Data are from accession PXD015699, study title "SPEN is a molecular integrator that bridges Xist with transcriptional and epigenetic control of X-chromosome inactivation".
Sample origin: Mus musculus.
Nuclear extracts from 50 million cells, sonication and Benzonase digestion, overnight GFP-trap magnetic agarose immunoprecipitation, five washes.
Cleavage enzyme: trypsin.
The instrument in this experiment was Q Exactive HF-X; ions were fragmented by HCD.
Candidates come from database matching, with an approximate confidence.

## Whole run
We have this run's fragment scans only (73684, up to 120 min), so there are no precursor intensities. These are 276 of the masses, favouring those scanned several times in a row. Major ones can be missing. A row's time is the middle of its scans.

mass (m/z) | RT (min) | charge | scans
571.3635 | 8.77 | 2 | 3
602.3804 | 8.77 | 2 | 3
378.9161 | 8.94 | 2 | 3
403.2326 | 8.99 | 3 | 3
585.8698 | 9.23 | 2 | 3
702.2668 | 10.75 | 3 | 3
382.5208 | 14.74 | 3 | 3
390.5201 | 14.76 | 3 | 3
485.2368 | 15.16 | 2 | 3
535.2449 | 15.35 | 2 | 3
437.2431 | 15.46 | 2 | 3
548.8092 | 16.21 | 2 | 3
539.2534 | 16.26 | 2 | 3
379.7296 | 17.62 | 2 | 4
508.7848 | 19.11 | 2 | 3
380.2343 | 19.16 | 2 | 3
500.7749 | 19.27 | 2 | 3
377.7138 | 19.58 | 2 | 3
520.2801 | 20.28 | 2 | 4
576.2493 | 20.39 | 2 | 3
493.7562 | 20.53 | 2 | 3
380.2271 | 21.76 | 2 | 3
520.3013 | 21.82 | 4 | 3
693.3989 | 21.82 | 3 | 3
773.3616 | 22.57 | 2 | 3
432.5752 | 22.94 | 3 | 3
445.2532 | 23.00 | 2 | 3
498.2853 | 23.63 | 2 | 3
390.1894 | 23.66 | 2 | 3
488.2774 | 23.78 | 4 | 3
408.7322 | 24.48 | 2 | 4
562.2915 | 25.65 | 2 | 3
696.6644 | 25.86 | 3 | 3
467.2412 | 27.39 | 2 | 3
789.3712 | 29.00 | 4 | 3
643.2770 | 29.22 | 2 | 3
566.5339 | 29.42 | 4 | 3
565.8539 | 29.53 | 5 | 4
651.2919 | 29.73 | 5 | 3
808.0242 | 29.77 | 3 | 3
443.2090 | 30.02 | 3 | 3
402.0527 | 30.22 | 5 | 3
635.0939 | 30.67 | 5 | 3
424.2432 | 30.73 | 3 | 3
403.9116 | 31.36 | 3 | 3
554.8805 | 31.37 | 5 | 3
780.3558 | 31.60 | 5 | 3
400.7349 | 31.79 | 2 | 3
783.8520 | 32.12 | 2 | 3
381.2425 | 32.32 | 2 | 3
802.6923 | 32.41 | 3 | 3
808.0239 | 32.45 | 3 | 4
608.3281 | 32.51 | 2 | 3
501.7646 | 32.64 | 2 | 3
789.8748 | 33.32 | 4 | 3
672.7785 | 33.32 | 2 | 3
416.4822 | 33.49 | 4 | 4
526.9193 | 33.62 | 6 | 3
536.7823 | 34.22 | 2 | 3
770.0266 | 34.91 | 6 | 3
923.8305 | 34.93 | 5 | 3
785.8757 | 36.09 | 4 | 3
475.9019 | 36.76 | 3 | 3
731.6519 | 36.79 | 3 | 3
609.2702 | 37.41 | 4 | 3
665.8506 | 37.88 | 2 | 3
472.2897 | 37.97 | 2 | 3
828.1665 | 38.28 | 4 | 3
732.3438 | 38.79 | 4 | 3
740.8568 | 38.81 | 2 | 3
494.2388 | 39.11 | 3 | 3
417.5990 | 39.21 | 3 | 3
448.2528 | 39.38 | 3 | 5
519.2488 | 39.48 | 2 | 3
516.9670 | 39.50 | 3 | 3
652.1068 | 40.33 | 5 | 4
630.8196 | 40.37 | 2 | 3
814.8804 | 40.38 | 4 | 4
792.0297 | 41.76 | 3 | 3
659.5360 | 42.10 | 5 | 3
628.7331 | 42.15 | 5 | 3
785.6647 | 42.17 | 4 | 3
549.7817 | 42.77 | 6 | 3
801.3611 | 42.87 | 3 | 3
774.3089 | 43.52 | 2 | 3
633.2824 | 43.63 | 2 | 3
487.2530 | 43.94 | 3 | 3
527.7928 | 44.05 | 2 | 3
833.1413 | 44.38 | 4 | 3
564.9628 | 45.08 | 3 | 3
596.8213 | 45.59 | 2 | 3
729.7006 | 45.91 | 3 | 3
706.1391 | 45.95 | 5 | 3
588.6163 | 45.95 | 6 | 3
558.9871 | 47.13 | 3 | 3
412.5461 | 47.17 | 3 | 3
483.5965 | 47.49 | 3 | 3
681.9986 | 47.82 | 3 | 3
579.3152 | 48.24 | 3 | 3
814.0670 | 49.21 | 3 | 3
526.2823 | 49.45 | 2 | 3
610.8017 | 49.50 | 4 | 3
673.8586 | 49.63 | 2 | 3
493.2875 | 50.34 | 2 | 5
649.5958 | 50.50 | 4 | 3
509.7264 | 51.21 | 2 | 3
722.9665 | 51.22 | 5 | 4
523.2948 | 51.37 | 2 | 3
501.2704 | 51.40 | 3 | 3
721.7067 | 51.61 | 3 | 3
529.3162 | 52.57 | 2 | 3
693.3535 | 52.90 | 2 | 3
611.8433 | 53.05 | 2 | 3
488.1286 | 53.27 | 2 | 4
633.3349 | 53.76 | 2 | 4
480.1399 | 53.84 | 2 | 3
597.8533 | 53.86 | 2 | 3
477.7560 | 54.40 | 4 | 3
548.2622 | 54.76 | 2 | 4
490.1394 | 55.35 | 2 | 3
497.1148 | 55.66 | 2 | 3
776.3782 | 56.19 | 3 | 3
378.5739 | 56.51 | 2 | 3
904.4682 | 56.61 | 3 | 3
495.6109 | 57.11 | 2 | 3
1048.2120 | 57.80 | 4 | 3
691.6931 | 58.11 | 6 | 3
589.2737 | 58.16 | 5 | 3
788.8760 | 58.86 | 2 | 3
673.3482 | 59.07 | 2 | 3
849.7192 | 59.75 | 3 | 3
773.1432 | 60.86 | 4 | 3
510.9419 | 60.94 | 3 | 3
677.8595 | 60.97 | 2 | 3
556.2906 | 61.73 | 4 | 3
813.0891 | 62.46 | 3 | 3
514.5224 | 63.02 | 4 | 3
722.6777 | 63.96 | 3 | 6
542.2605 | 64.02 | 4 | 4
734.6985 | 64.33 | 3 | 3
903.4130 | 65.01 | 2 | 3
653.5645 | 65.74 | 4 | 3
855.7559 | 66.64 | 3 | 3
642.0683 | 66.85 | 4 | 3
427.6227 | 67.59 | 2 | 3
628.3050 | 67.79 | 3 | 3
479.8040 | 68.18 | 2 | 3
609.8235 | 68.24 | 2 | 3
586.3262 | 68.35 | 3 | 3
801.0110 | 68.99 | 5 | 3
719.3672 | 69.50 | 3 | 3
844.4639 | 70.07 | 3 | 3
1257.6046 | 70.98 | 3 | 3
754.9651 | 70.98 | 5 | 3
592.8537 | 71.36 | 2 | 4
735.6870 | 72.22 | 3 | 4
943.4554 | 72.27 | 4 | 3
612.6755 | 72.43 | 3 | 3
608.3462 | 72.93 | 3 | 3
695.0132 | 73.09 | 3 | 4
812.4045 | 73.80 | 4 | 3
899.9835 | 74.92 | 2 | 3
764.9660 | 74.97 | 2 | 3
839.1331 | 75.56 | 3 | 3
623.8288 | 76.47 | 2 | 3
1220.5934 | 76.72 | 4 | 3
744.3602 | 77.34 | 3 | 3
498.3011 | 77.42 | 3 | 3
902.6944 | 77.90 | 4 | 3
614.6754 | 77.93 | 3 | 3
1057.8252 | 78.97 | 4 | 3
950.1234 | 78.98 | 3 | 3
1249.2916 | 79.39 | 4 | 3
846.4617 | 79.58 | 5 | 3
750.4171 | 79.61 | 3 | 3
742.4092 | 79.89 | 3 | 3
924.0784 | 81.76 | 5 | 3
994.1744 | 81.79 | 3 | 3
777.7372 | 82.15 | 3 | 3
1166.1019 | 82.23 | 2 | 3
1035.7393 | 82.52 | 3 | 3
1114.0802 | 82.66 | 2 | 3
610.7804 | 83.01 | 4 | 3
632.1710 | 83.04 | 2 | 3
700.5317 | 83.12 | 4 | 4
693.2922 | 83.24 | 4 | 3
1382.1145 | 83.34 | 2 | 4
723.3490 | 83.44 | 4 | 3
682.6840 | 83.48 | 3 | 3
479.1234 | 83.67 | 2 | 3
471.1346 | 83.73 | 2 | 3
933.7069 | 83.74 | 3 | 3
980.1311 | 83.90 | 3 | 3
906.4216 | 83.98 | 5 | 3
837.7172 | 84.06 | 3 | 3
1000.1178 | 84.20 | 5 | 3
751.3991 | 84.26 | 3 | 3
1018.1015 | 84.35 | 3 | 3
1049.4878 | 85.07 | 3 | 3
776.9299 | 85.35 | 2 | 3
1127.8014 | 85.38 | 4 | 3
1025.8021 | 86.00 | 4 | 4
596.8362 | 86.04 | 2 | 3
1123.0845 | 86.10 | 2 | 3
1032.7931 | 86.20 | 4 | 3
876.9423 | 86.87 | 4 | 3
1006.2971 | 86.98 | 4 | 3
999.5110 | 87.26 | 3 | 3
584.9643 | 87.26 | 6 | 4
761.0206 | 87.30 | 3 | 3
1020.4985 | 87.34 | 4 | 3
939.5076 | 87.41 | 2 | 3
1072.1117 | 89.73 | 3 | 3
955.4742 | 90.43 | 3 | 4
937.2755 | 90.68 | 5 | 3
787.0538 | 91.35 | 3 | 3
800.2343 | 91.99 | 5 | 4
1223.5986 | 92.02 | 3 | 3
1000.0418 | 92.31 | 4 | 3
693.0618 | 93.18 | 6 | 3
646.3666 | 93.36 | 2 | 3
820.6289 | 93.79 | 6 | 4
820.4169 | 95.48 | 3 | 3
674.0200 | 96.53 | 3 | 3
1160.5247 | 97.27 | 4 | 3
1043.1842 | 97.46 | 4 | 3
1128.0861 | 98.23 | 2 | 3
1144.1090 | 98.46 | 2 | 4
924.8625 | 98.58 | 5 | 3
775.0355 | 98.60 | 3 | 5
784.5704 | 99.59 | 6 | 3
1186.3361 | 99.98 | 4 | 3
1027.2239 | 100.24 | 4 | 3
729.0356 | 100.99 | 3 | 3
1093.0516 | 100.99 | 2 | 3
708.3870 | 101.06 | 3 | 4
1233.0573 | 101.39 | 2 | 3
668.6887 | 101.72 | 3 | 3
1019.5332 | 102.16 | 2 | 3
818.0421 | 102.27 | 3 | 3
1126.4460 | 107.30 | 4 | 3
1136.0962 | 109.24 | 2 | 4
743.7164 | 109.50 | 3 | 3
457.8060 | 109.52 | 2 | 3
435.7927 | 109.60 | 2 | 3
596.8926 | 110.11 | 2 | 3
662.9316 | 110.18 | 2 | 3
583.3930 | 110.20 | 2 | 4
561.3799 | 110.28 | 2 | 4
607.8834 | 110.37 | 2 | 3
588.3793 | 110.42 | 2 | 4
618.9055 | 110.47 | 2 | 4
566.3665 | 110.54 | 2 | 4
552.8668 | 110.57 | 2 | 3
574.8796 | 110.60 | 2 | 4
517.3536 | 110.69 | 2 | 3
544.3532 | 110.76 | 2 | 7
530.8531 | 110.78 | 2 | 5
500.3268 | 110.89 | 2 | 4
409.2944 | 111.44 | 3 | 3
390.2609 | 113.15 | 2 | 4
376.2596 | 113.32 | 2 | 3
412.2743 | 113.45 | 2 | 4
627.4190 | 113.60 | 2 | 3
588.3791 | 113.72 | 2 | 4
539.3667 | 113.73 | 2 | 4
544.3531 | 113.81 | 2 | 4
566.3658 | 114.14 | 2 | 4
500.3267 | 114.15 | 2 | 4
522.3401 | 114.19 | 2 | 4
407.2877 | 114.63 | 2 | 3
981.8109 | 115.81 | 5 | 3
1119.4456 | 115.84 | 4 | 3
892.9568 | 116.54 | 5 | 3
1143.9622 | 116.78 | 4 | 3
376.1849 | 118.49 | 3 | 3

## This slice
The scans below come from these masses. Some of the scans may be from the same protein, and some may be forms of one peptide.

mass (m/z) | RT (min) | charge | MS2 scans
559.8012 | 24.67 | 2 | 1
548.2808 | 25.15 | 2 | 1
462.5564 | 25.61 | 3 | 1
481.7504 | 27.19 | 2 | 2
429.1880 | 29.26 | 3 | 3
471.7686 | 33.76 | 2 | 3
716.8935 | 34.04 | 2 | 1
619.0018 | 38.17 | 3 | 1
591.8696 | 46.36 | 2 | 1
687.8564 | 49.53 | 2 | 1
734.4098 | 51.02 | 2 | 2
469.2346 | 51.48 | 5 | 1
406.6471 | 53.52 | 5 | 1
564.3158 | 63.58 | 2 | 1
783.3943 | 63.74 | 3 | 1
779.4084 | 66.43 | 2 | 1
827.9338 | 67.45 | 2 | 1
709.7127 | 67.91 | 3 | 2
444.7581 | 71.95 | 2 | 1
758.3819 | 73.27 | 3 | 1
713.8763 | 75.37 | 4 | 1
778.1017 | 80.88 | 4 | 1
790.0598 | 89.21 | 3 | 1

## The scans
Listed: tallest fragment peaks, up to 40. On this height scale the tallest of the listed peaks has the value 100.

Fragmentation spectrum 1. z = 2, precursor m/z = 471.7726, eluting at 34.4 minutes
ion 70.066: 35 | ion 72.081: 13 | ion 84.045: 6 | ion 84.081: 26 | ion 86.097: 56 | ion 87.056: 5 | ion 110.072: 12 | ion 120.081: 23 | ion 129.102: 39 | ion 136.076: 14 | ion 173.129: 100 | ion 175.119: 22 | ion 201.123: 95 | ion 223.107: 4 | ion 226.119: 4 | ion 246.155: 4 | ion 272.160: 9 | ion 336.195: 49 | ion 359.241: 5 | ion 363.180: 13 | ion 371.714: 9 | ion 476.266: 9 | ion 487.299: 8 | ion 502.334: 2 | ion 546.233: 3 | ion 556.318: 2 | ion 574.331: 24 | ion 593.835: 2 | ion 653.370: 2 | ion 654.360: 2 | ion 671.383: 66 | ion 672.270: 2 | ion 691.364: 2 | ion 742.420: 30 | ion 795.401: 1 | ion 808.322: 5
Peak assignments: y(1) (175.119), y(2) (246.155), y(3) (359.241), y(4) (487.299), y(5) (574.331), y(6) (671.383), y(6) 2+ (336.195), y(7) (742.420), y(7) 2+ (371.714), b(2) (201.123), b(3) (272.160), y(5)-H2O (556.318), y(6)-H2O (653.370), y(6)-NH3 (654.360), a(2) (173.129), P immonium (70.066), Q-NH3 immonium (84.045), L/I immonium (86.097)
Best match: SLAPSQLAR
Confidence in the match: near certain

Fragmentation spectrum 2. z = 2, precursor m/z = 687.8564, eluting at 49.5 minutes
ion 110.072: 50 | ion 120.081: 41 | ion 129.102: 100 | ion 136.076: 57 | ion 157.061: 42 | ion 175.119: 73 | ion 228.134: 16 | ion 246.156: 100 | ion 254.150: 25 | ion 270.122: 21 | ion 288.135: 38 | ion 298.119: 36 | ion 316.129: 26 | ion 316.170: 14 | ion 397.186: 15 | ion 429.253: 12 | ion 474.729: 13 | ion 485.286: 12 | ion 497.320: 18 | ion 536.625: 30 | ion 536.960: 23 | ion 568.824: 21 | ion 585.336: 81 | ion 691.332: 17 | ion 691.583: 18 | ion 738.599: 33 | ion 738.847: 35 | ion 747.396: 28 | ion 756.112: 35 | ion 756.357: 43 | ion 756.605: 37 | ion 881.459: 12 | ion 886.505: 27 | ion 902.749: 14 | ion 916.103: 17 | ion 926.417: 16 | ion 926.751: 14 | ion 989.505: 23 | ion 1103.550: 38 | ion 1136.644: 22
Peak assignments: y(1) (175.119), y(5) (585.336), y(8) (886.505), y(9) (989.505), y(10) (1103.550), b(3)-H2O (254.150)
Best match: ATVNCSTIPIAER
Confidence in the match: very likely

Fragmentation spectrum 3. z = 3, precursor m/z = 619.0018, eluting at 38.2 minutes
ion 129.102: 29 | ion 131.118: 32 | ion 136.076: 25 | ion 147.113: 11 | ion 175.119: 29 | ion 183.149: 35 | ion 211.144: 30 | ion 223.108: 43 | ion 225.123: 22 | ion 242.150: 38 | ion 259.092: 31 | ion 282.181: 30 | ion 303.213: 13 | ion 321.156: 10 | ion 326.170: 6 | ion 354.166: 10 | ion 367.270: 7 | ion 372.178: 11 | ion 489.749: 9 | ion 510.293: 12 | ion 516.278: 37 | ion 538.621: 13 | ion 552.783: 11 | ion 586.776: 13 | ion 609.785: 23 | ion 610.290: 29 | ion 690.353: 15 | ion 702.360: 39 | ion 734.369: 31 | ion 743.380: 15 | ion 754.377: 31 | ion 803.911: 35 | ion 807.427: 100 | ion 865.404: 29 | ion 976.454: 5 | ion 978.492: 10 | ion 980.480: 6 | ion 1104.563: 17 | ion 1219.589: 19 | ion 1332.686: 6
Peak assignments: y(1) (147.113), y(2) (303.213), y(10) (1104.563), y(10) 2+ (552.783), y(11) (1219.589), y(13) 2+ (702.360), y(15) 2+ (807.427), y(15) 3+ (538.621), b(2) (242.150), y(1)-H2O (129.102), b(2)-NH3 (225.123), int PLA (282.181), int PLAID (510.293)
Best match: IQPLAIDGGSKDEIDRK
Confidence in the match: very likely

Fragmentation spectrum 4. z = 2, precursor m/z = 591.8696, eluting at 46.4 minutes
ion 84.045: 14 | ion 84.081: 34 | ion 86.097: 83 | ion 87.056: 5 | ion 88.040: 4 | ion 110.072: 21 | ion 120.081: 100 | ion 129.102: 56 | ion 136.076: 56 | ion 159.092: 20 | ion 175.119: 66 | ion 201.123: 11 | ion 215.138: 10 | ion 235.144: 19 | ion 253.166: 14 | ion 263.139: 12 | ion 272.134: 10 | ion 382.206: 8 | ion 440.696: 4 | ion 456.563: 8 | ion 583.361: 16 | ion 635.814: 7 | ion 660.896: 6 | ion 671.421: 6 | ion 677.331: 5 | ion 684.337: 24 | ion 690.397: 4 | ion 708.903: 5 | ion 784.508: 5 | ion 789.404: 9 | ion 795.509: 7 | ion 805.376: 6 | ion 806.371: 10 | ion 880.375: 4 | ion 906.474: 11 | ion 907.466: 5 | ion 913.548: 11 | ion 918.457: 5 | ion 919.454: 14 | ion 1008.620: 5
Peak assignments: y(1) (175.119), y(6) (671.421), y(7) (784.508), y(8) (913.548), b(7) (795.509), b(9) (1008.620), y(2)-NH3 (272.134), b(2)-NH3 (253.166), b(3)-NH3 (382.206), prec-NH3 2+ (583.361), E-H2O immonium (84.045), L/I immonium (86.097), N immonium (87.056)
Best match: LRELIGIVNR
Confidence in the match: near certain

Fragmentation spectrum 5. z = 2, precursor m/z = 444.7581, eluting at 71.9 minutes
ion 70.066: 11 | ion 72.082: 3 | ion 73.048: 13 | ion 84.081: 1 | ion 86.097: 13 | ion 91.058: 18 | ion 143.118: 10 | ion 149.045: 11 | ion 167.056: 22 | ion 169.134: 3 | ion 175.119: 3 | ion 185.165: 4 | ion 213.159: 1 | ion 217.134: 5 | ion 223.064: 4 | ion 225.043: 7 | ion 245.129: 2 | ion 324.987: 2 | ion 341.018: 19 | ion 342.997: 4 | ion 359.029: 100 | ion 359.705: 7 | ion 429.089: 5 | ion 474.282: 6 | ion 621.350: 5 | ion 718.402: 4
Peak assignments: y(1) (175.119), y(3) (474.282), y(4) (621.350), y(5) (718.402), y(5) 2+ (359.705), a(2) (143.118), P immonium (70.066), L/I immonium (86.097)
Best match: GLPFWLR
Confidence in the match: near certain

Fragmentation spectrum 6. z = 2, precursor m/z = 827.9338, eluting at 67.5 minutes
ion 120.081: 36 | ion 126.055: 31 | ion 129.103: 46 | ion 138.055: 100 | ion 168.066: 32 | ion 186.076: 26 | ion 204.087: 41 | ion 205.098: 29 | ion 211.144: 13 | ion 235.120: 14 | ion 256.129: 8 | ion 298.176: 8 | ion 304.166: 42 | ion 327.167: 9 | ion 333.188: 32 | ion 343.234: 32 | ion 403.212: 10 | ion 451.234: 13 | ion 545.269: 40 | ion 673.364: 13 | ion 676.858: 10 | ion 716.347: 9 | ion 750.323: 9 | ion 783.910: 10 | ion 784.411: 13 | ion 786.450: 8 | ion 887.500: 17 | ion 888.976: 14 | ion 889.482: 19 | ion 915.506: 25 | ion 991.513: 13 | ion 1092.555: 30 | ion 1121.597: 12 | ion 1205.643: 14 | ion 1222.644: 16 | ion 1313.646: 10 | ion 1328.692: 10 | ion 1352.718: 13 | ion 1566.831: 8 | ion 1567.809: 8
Peak assignments: b(5) (545.269), b(7) (786.450), b(8) (915.506), y(10)-H2O (1205.643), a(8) (887.500)
Best match: CIQSILKEEGEHIR
Confidence in the match: toss-up
Looks chimeric with: GFVFITFKEEDPVK [z=2] - b(2) (205.098), b(3) (304.166), y(3) (343.234), b(4) (451.234), y(6) (716.347), y(8) (991.513), y(9) (1092.555), b(11) (1313.646), y(11) (1352.718)

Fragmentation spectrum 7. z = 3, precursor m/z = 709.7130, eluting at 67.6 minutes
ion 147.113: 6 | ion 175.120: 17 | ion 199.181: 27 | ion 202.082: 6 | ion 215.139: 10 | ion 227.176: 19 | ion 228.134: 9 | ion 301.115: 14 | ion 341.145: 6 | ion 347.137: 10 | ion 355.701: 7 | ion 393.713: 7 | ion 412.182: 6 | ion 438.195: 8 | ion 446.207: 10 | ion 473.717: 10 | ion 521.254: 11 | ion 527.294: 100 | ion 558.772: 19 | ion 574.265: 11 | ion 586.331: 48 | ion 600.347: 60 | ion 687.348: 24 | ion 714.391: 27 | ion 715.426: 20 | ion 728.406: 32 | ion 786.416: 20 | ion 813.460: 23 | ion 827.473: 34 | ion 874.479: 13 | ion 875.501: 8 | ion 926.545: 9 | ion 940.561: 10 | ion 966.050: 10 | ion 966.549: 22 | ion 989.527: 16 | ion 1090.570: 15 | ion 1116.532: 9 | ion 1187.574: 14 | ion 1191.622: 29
Peak assignments: -
Best match: unknown

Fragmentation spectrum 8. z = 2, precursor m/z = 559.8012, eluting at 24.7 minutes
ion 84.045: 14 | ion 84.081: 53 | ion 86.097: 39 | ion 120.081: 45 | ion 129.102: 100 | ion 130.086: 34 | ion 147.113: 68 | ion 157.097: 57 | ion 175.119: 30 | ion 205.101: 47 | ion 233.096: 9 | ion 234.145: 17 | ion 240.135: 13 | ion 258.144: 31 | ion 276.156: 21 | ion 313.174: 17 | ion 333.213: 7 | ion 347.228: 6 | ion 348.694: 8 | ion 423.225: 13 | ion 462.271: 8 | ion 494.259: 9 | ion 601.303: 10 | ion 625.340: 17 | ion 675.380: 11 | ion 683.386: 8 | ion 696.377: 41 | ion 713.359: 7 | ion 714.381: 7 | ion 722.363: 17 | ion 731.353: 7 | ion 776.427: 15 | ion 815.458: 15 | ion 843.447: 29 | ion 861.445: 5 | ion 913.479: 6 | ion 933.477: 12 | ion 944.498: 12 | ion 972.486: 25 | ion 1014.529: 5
Peak assignments: y(1) (147.113), y(2) (276.156), y(3) (423.225), y(4) (494.259), y(8) (861.445), b(6) (625.340), b(6) 2+ (313.174), b(7) (696.377), b(7) 2+ (348.694), b(8) (843.447), b(9) (972.486), y(1)-H2O (129.102), y(1)-NH3 (130.086), y(2)-H2O (258.144), a(9) (944.498), E-H2O immonium (84.045), K-NH3 immonium (84.081), F immonium (120.081)
Best match: RTPAQAAFEK
Confidence in the match: near certain

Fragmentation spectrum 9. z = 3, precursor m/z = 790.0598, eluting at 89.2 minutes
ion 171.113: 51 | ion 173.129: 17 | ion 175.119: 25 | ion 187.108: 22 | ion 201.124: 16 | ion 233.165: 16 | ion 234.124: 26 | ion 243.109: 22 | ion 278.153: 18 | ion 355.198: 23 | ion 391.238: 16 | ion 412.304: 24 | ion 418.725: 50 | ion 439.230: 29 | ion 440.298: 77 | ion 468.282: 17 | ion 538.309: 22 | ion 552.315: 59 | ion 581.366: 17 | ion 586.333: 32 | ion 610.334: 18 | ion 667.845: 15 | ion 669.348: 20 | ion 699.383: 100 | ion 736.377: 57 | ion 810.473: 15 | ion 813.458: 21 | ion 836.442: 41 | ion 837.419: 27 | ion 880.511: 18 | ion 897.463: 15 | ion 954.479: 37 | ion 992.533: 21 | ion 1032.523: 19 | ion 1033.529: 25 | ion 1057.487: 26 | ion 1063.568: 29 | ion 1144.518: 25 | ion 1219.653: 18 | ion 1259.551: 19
Peak assignments: y(2) (278.153), y(3) (391.238), y(4) (538.309), y(5) (669.348), y(7) (897.463), y(8) (954.479), y(9) (1057.487), y(10) (1144.518), y(11) (1259.551), b(2) (171.113), b(8) (880.511), int PEK (355.198), int PEKI (468.282), int PEKII (581.366)
Best match: GLEPEKIIGATDSCGDLMFLMK
Confidence in the match: near certain

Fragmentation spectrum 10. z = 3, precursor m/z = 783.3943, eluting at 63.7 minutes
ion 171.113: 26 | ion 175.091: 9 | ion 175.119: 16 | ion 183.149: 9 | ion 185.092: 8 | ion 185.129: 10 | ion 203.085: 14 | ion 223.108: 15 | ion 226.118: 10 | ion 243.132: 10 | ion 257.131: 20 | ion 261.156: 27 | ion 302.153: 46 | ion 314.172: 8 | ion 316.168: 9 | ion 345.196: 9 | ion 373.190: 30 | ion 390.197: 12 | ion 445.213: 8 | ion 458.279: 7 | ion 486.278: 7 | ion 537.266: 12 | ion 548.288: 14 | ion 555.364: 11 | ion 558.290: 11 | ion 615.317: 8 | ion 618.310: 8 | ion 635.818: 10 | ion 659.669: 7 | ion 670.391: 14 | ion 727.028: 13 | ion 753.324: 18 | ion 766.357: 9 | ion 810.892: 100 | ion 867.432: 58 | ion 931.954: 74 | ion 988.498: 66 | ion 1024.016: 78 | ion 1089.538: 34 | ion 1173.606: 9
Peak assignments: y(3) (261.156), y(4) (390.197), y(5) (537.266), y(14) 2+ (810.892), y(15) 2+ (867.432), y(16) 2+ (931.954), y(17) 2+ (988.498), y(18) 2+ (1024.016), y(19) 2+ (1089.538), b(2) (171.113), b(3) (302.153), b(4) (373.190), b(5) (486.278), b(6) (615.317), a(4) (345.196), a(5) (458.279), int MA-CO (175.091), int AL (185.129), int MA (203.085), int PQ (226.118), int LE (243.132), int ALE (314.172), int LMA (316.168), int MALE (445.213)
Best match: GLMALELPQRWGKDSEFEGGK
Confidence in the match: very likely

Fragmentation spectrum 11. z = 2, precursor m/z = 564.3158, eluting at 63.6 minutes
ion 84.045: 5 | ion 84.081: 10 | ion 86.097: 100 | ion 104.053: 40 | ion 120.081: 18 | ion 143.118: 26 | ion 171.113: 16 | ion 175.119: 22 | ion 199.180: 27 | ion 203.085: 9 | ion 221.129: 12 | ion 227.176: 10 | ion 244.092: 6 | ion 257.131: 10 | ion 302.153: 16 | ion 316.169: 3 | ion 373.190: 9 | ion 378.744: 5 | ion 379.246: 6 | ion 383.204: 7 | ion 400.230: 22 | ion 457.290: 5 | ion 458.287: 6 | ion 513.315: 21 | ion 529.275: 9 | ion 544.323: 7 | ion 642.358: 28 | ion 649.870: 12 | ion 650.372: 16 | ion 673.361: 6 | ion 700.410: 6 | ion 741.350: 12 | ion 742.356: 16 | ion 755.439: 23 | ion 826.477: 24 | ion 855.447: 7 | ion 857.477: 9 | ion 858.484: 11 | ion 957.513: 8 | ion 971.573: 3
Compared with scan 10, the neutral mass is about 1220.54 Da lighter. Shared peaks include that scan's b(2), b(3) and b(4).
Peak assignments: y(1) (175.119), y(3) (400.230), y(4) (513.315), y(5) (642.358), y(6) (755.439), y(7) (826.477), y(8) (957.513), b(2) (171.113), b(3) (302.153), b(4) (373.190), y(3)-NH3 (383.204), a(2) (143.118), int MA (203.085), int LMA (316.169), E-H2O immonium (84.045), L/I immonium (86.097), M immonium (104.053)
Best match: GLMALELPQR
Confidence in the match: near certain

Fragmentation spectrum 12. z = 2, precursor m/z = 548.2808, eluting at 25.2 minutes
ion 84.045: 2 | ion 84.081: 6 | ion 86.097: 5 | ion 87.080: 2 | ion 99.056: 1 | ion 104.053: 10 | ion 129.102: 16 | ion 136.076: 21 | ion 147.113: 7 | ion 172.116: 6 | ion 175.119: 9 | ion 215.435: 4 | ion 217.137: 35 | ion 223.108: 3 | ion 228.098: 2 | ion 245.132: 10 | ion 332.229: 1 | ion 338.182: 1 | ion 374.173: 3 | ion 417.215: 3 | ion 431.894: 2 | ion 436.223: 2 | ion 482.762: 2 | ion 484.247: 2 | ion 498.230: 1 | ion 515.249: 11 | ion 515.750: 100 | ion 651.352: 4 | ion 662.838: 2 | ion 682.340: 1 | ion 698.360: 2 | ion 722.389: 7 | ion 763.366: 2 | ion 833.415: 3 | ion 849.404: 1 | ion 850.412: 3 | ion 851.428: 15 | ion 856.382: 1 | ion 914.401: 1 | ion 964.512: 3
Peak assignments: y(1) (147.113), y(6) (651.352), y(7) (722.389), y(8) (851.428), y(9) (964.512), y(9) 2+ (482.762), b(2) (245.132), b(3) (374.173), y(1)-H2O (129.102), y(8)-H2O (833.415), y(8)-H2O 2+ (417.215), a(2) (217.137), E-H2O immonium (84.045), K-NH3 immonium (84.081), L/I immonium (86.097), M immonium (104.053)
Best match: MLEAMGTSKK
Confidence in the match: near certain

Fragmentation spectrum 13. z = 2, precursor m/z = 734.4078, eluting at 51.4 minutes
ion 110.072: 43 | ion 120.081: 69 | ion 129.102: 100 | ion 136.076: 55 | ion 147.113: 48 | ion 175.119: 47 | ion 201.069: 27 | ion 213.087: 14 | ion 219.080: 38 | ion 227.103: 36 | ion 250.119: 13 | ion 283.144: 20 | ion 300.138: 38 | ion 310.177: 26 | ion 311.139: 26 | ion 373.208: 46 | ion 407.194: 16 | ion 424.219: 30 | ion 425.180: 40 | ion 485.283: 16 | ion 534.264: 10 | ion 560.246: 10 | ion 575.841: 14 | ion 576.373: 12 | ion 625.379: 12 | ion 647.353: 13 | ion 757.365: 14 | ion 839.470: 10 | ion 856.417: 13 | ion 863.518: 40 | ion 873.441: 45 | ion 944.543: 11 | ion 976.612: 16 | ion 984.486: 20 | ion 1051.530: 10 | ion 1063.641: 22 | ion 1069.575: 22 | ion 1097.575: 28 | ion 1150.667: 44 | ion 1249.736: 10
Peak assignments: y(1) (147.113), y(5) (576.373), y(8) (863.518), y(9) (976.612), y(10) (1063.641), y(11) (1150.667), y(11) 2+ (575.841), y(12) (1249.736), y(12) 2+ (625.379), b(2) (219.080), y(1)-H2O (129.102), b(2)-H2O (201.069), b(3)-H2O (300.138)
Best match: MSVSSLSSITSLKK
Confidence in the match: near certain
Looks chimeric with: LDRWADVQLPEK [z=2] - y(3) (373.208), b(6) (757.365), b(8) (984.486), b(9) (1097.575)

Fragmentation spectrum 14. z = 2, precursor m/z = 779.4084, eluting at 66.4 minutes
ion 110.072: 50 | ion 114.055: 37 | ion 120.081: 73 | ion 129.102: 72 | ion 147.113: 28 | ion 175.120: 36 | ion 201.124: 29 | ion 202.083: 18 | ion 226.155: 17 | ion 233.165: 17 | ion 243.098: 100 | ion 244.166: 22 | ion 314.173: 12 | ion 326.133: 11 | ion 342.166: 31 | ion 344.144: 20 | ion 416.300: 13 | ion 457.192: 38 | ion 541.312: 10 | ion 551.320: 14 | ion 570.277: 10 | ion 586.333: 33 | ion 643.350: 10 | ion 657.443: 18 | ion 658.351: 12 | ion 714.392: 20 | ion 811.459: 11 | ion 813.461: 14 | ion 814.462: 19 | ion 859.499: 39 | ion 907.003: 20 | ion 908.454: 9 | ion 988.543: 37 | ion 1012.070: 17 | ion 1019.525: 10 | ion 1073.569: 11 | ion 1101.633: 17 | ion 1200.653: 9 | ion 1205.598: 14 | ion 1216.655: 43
Peak assignments: y(1) (147.113), y(3) (416.300), y(5) (657.443), y(7) (859.499), y(8) (988.543), y(9) (1101.633), y(9) 2+ (551.320), y(10) (1216.655), b(1) (114.055), b(2) (243.098), b(3) (342.166), b(4) (457.192), b(5) (570.277), y(1)-H2O (129.102), a(3) (314.173), int EVD-H2O (326.133), int EVD (344.144)
Best match: [Acetyl]-AEVDLESDQIRLK
Confidence in the match: near certain

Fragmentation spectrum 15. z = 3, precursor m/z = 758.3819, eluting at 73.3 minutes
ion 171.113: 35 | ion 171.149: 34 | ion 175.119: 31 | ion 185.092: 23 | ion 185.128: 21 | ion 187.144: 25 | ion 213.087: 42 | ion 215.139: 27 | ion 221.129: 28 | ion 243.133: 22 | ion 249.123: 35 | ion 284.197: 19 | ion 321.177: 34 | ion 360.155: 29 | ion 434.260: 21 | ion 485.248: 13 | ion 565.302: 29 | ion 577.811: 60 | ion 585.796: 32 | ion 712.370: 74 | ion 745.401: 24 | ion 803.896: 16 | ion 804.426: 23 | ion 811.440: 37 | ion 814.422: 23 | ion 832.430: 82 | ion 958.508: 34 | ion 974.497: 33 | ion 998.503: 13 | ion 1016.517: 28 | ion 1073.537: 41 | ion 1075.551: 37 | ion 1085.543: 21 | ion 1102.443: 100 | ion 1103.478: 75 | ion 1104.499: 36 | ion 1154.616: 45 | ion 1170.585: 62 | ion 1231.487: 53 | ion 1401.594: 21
Peak assignments: y(3) (321.177), y(4) (434.260), y(5) (565.302), y(6) (712.370), y(7) (811.440), y(8) (958.508), y(9) (1073.537), y(10) (1170.585), y(10) 2+ (585.796), b(6) (745.401), b(7) (832.430), b(9) (1016.517), b(7)-H2O (814.422), b(9)-H2O (998.503), b(10)-H2O (1085.543), a(2) (171.149), int SP (185.092), int PD (213.087), int PDF (360.155)
Best match: VVERFNSPSSPDFVFMLSSK
Confidence in the match: near certain

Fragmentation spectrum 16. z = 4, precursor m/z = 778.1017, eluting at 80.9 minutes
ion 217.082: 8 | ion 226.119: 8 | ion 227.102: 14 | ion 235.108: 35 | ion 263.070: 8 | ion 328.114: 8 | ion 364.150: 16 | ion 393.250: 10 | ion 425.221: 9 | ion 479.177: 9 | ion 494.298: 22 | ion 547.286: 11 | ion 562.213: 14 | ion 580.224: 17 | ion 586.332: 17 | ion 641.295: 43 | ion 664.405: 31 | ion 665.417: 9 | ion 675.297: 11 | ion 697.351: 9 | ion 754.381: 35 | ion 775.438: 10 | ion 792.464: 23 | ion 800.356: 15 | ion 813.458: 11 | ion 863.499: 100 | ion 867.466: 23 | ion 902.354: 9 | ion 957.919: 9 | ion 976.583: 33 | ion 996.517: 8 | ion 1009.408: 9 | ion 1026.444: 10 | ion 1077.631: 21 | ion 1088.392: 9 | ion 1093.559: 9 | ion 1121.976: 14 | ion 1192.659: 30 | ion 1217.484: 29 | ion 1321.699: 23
Peak assignments: y(3) (425.221), y(5) (641.295), y(6) (754.381), y(7) (867.466), y(9) (1093.559), y(9) 2+ (547.286), b(10) (1217.484), b(19) 2+ (1121.976), int PEKNLD (697.351)
Best match: GFSEEHNTWEPEKNLDCPELISEFMK
Confidence in the match: very likely
Looks chimeric with: SFEDTIAQGITFVK [z=2] - b(2) (235.108), b(3) (364.150), y(3) (393.250), b(4) (479.177), y(4) (494.298), b(5) (580.224), y(6) (664.405), y(7) (792.464), y(8) (863.499), y(9) (976.583), y(10) (1077.631), y(11) (1192.659), y(12) (1321.699)

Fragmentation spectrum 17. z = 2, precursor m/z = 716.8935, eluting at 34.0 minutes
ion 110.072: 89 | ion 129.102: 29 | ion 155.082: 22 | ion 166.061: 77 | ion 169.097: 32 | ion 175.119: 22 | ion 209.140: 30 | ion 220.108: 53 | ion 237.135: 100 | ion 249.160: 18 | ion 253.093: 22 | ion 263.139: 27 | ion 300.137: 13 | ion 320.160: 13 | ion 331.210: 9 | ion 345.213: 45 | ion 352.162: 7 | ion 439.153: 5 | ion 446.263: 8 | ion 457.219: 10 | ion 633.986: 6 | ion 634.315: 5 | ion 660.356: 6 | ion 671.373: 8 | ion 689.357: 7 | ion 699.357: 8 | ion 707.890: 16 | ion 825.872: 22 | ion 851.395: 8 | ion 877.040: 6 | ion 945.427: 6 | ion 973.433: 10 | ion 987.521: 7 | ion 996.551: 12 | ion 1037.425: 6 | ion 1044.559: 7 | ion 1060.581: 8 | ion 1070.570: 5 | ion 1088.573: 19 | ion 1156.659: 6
Peak assignments: y(3) (345.213), y(4) (446.263), y(6) (671.373), y(11) 2+ (660.356), b(8) (987.521), b(9) (1088.573), y(1)-H2O (129.102), b(9)-H2O (1070.570), a(2) (249.160), a(9) (1060.581), prec-H2O 2+ (707.890)
Best match: IYSLREPQTPTK
Confidence in the match: very likely

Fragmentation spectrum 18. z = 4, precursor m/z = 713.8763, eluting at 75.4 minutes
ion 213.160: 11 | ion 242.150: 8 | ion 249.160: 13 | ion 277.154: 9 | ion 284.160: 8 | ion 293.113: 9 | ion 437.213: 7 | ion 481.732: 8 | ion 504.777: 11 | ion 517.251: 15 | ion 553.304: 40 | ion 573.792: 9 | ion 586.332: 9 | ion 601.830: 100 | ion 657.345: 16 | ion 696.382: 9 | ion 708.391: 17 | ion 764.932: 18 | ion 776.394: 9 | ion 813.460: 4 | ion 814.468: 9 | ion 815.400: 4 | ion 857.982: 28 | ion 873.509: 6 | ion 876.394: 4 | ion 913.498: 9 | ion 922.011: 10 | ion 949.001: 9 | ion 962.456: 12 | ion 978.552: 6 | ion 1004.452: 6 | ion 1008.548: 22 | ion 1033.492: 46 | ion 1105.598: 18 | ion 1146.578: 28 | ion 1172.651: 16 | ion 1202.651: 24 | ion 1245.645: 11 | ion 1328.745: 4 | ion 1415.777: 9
Peak assignments: y(9) (1008.548), y(9) 2+ (504.777), y(10) (1105.598), y(10) 2+ (553.304), y(11) (1202.651), y(11) 2+ (601.830), b(4) (437.213), b(7) (776.394), b(9) (962.456), b(9) 2+ (481.732), b(10) (1033.492), b(10) 2+ (517.251), b(11) (1146.578), b(11) 2+ (573.792), b(12) (1245.645), y(12)-H2O 2+ (657.345), int LV (213.160), int QL (242.150), int LY-CO (249.160), int LY (277.154), int YE (293.113)
Best match: ALHDPLEEGALVLYEPPPLSAHDQLK
Confidence in the match: very likely

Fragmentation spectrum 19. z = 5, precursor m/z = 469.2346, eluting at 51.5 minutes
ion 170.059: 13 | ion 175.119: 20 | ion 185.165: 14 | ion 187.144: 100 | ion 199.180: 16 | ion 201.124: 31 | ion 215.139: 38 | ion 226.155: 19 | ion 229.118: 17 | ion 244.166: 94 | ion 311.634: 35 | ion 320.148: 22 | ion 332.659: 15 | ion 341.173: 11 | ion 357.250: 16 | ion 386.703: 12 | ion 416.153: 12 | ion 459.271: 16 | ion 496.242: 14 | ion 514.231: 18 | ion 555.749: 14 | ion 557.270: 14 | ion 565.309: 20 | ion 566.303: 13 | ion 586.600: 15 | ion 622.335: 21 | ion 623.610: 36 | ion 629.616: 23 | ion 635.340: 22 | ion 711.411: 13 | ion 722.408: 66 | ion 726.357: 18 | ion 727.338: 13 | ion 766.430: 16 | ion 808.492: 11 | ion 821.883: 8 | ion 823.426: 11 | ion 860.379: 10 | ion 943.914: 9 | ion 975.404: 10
Peak assignments: y(2) (244.166), y(3) (357.250), y(5) (635.340), y(6) 2+ (386.703), b(2) (229.118), y(2)-H2O (226.155), a(2) (201.124)
Best match: VEDFNRHLDTLTEHYDIPK
Confidence in the match: very likely

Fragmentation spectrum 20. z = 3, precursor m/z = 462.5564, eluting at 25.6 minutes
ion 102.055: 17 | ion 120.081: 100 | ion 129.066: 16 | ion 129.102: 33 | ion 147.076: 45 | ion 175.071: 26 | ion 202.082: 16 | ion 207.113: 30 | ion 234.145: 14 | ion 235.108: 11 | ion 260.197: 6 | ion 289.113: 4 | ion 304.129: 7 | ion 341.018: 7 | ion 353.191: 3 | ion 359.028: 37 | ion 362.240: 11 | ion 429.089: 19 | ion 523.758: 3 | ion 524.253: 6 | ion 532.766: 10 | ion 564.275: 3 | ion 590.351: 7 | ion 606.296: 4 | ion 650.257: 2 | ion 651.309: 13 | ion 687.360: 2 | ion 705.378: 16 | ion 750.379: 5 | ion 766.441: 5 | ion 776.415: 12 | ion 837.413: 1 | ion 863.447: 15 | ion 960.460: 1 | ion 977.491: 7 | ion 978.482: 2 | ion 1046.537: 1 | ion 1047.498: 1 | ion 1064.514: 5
Peak assignments: y(2) (234.145), y(3) (362.240), y(5) (590.351), y(6) (705.378), y(6) 2+ (353.191), y(7) (776.415), y(8) (863.447), y(9) (977.491), y(10) (1064.514), y(10) 2+ (532.766), y(11) 2+ (606.296), b(2) (175.071), y(1)-H2O (129.102), y(9)-NH3 (960.460), y(10)-NH3 (1047.498), y(10)-H2O 2+ (523.758), y(10)-NH3 2+ (524.253), b(3)-H2O (304.129), a(2) (147.076), int SN (202.082), int SF-CO (207.113), int SF (235.108), int SNS (289.113), F immonium (120.081)
Best match: SSFSNSADDIKSK
Confidence in the match: near certain

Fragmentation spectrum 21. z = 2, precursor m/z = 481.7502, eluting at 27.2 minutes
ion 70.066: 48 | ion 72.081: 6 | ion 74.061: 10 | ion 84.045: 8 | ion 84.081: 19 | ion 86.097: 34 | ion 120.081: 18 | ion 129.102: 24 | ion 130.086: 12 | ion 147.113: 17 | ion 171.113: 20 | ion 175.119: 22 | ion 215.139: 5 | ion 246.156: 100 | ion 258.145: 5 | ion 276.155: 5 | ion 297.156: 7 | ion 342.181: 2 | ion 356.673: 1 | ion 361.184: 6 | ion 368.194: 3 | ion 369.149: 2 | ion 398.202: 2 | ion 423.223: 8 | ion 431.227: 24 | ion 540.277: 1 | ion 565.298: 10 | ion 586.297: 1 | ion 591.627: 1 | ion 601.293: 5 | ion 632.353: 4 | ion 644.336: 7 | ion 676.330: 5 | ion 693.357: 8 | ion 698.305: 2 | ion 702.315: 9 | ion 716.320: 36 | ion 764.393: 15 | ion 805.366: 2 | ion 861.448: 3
Against scan 8, the neutral mass is about 156.10 Da lighter. The peaks in common include that scan's y(1), y(2), y(3) and y(8). Shifted by that mass: that scan's b(7) to 540.277 (b(6) here).
Peak assignments: y(1) (147.113), y(2) (276.155), y(3) (423.223), y(5) (565.298), y(6) (693.357), y(7) (764.393), y(8) (861.448), y(8) 2+ (431.227), b(4) (398.202), b(6) (540.277), y(1)-H2O (129.102), y(1)-NH3 (130.086), y(2)-H2O (258.145), y(6)-NH3 (676.330), a(1) (74.061), a(2) (171.113), int PAQ (297.156), int PAQA (368.194), int PAQAAF (586.297), P immonium (70.066), E-H2O immonium (84.045), K-NH3 immonium (84.081), F immonium (120.081)
Best match: TPAQAAFEK
Confidence in the match: near certain

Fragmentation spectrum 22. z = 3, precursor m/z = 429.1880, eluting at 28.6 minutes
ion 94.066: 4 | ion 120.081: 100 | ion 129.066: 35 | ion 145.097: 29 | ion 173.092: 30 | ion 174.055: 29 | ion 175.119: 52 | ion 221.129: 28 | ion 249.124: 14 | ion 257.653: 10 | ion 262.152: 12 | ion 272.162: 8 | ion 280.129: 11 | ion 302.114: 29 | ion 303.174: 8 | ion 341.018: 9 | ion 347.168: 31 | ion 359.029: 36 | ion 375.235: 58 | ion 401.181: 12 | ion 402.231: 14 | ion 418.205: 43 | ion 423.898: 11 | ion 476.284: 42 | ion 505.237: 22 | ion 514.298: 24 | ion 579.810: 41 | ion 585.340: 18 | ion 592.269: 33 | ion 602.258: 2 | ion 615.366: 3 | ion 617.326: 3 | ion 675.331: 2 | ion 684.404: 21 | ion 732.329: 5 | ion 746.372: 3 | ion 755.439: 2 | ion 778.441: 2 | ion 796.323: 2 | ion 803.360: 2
Peak assignments: -
Best match: no peptide assigned

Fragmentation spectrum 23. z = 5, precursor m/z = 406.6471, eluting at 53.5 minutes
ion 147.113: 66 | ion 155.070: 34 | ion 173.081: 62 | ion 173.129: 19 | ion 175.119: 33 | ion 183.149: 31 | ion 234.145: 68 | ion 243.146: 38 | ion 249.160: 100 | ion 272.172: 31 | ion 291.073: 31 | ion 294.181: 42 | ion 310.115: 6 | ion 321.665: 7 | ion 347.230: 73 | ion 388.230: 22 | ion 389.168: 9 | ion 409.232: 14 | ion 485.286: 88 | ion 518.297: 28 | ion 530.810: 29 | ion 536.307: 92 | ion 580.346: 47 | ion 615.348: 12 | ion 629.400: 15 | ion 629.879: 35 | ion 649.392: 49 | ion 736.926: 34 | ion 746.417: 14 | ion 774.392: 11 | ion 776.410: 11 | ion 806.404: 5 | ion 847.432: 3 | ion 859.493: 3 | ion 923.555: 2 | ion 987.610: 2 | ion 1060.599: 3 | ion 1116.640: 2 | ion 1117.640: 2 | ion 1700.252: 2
Peak assignments: y(1) (147.113), y(2) (234.145), y(3) (347.230), b(6) 3+ (243.146), b(8) (923.555), b(9) 2+ (530.810), b(10) 2+ (580.346), b(11) 2+ (629.879), b(13) 2+ (736.926)
Best match: LDKEKLPVHVVVDPILSK
Confidence in the match: near certain

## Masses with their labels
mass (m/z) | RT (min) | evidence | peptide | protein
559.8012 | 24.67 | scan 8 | RTPAQAAFEK | Fam32a
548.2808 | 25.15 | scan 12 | MLEAMGTSKK | Fam32a
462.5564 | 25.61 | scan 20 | SSFSNSADDIKSK | Cbx5
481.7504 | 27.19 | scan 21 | TPAQAAFEK | Fam32a
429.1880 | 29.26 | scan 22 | not assigned | -
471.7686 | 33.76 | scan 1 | SLAPSQLAR | Rad54l
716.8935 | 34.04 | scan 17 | IYSLREPQTPTK | Nup88
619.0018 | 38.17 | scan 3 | IQPLAIDGGSKDEIDRK | Rad54l
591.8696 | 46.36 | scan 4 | LRELIGIVNR | Rad54l
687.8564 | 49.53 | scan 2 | ATVNCSTIPIAER | Nup88
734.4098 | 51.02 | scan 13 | MSVSSLSSITSLKK | Rad54l
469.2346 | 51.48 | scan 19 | VEDFNRHLDTLTEHYDIPK | Fam32a
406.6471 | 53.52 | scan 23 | LDKEKLPVHVVVDPILSK | Rad54l
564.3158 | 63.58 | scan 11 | GLMALELPQR | Nup88
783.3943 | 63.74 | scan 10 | GLMALELPQRWGKDSEFEGGK | Nup88
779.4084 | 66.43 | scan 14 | [Acetyl]-AEVDLESDQIRLK | Cdk10
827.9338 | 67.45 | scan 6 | CIQSILKEEGEHIR (uncertain) | Nup88, if the peptide is right
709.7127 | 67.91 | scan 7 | not assigned | -
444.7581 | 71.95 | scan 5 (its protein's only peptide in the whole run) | GLPFWLR | Gm1070 protein (Q3UWW8) (rests on one peptide)
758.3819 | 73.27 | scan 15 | VVERFNSPSSPDFVFMLSSK | Rad54l
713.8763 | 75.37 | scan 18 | ALHDPLEEGALVLYEPPPLSAHDQLK | Rad54l
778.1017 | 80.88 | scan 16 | GFSEEHNTWEPEKNLDCPELISEFMK | Cbx5
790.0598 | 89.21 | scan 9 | GLEPEKIIGATDSCGDLMFLMK | Cbx5

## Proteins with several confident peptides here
- Scans 1, 3, 4, 13, 15, 18 and 23: 7 peptides of DNA repair and recombination protein RAD54-like (Rad54l, P70270). These scans cover residues 4-12, 108-151, 238-254, 381-390, 442-455 and 555-574 of its 747 residues.
- Scans 2, 10, 11 and 17: 4 peptides of Nuclear pore complex protein Nup88 (Nup88, Q8CEC0). These scans cover residues 132-165 and 201-212 of its 753 residues. Scan 6 may belong here too.
- Scans 8, 12, 19 and 21: 4 peptides of Protein FAM32A (Fam32a, Q9CR80). These scans cover residues 37-46, 58-67 and 89-107 of its 112 residues.
- Scans 9, 16 and 20: 3 peptides of Chromobox protein homolog 5 (Cbx5, Q61686). These scans cover residues 43-68, 92-104 and 120-141 of its 191 residues.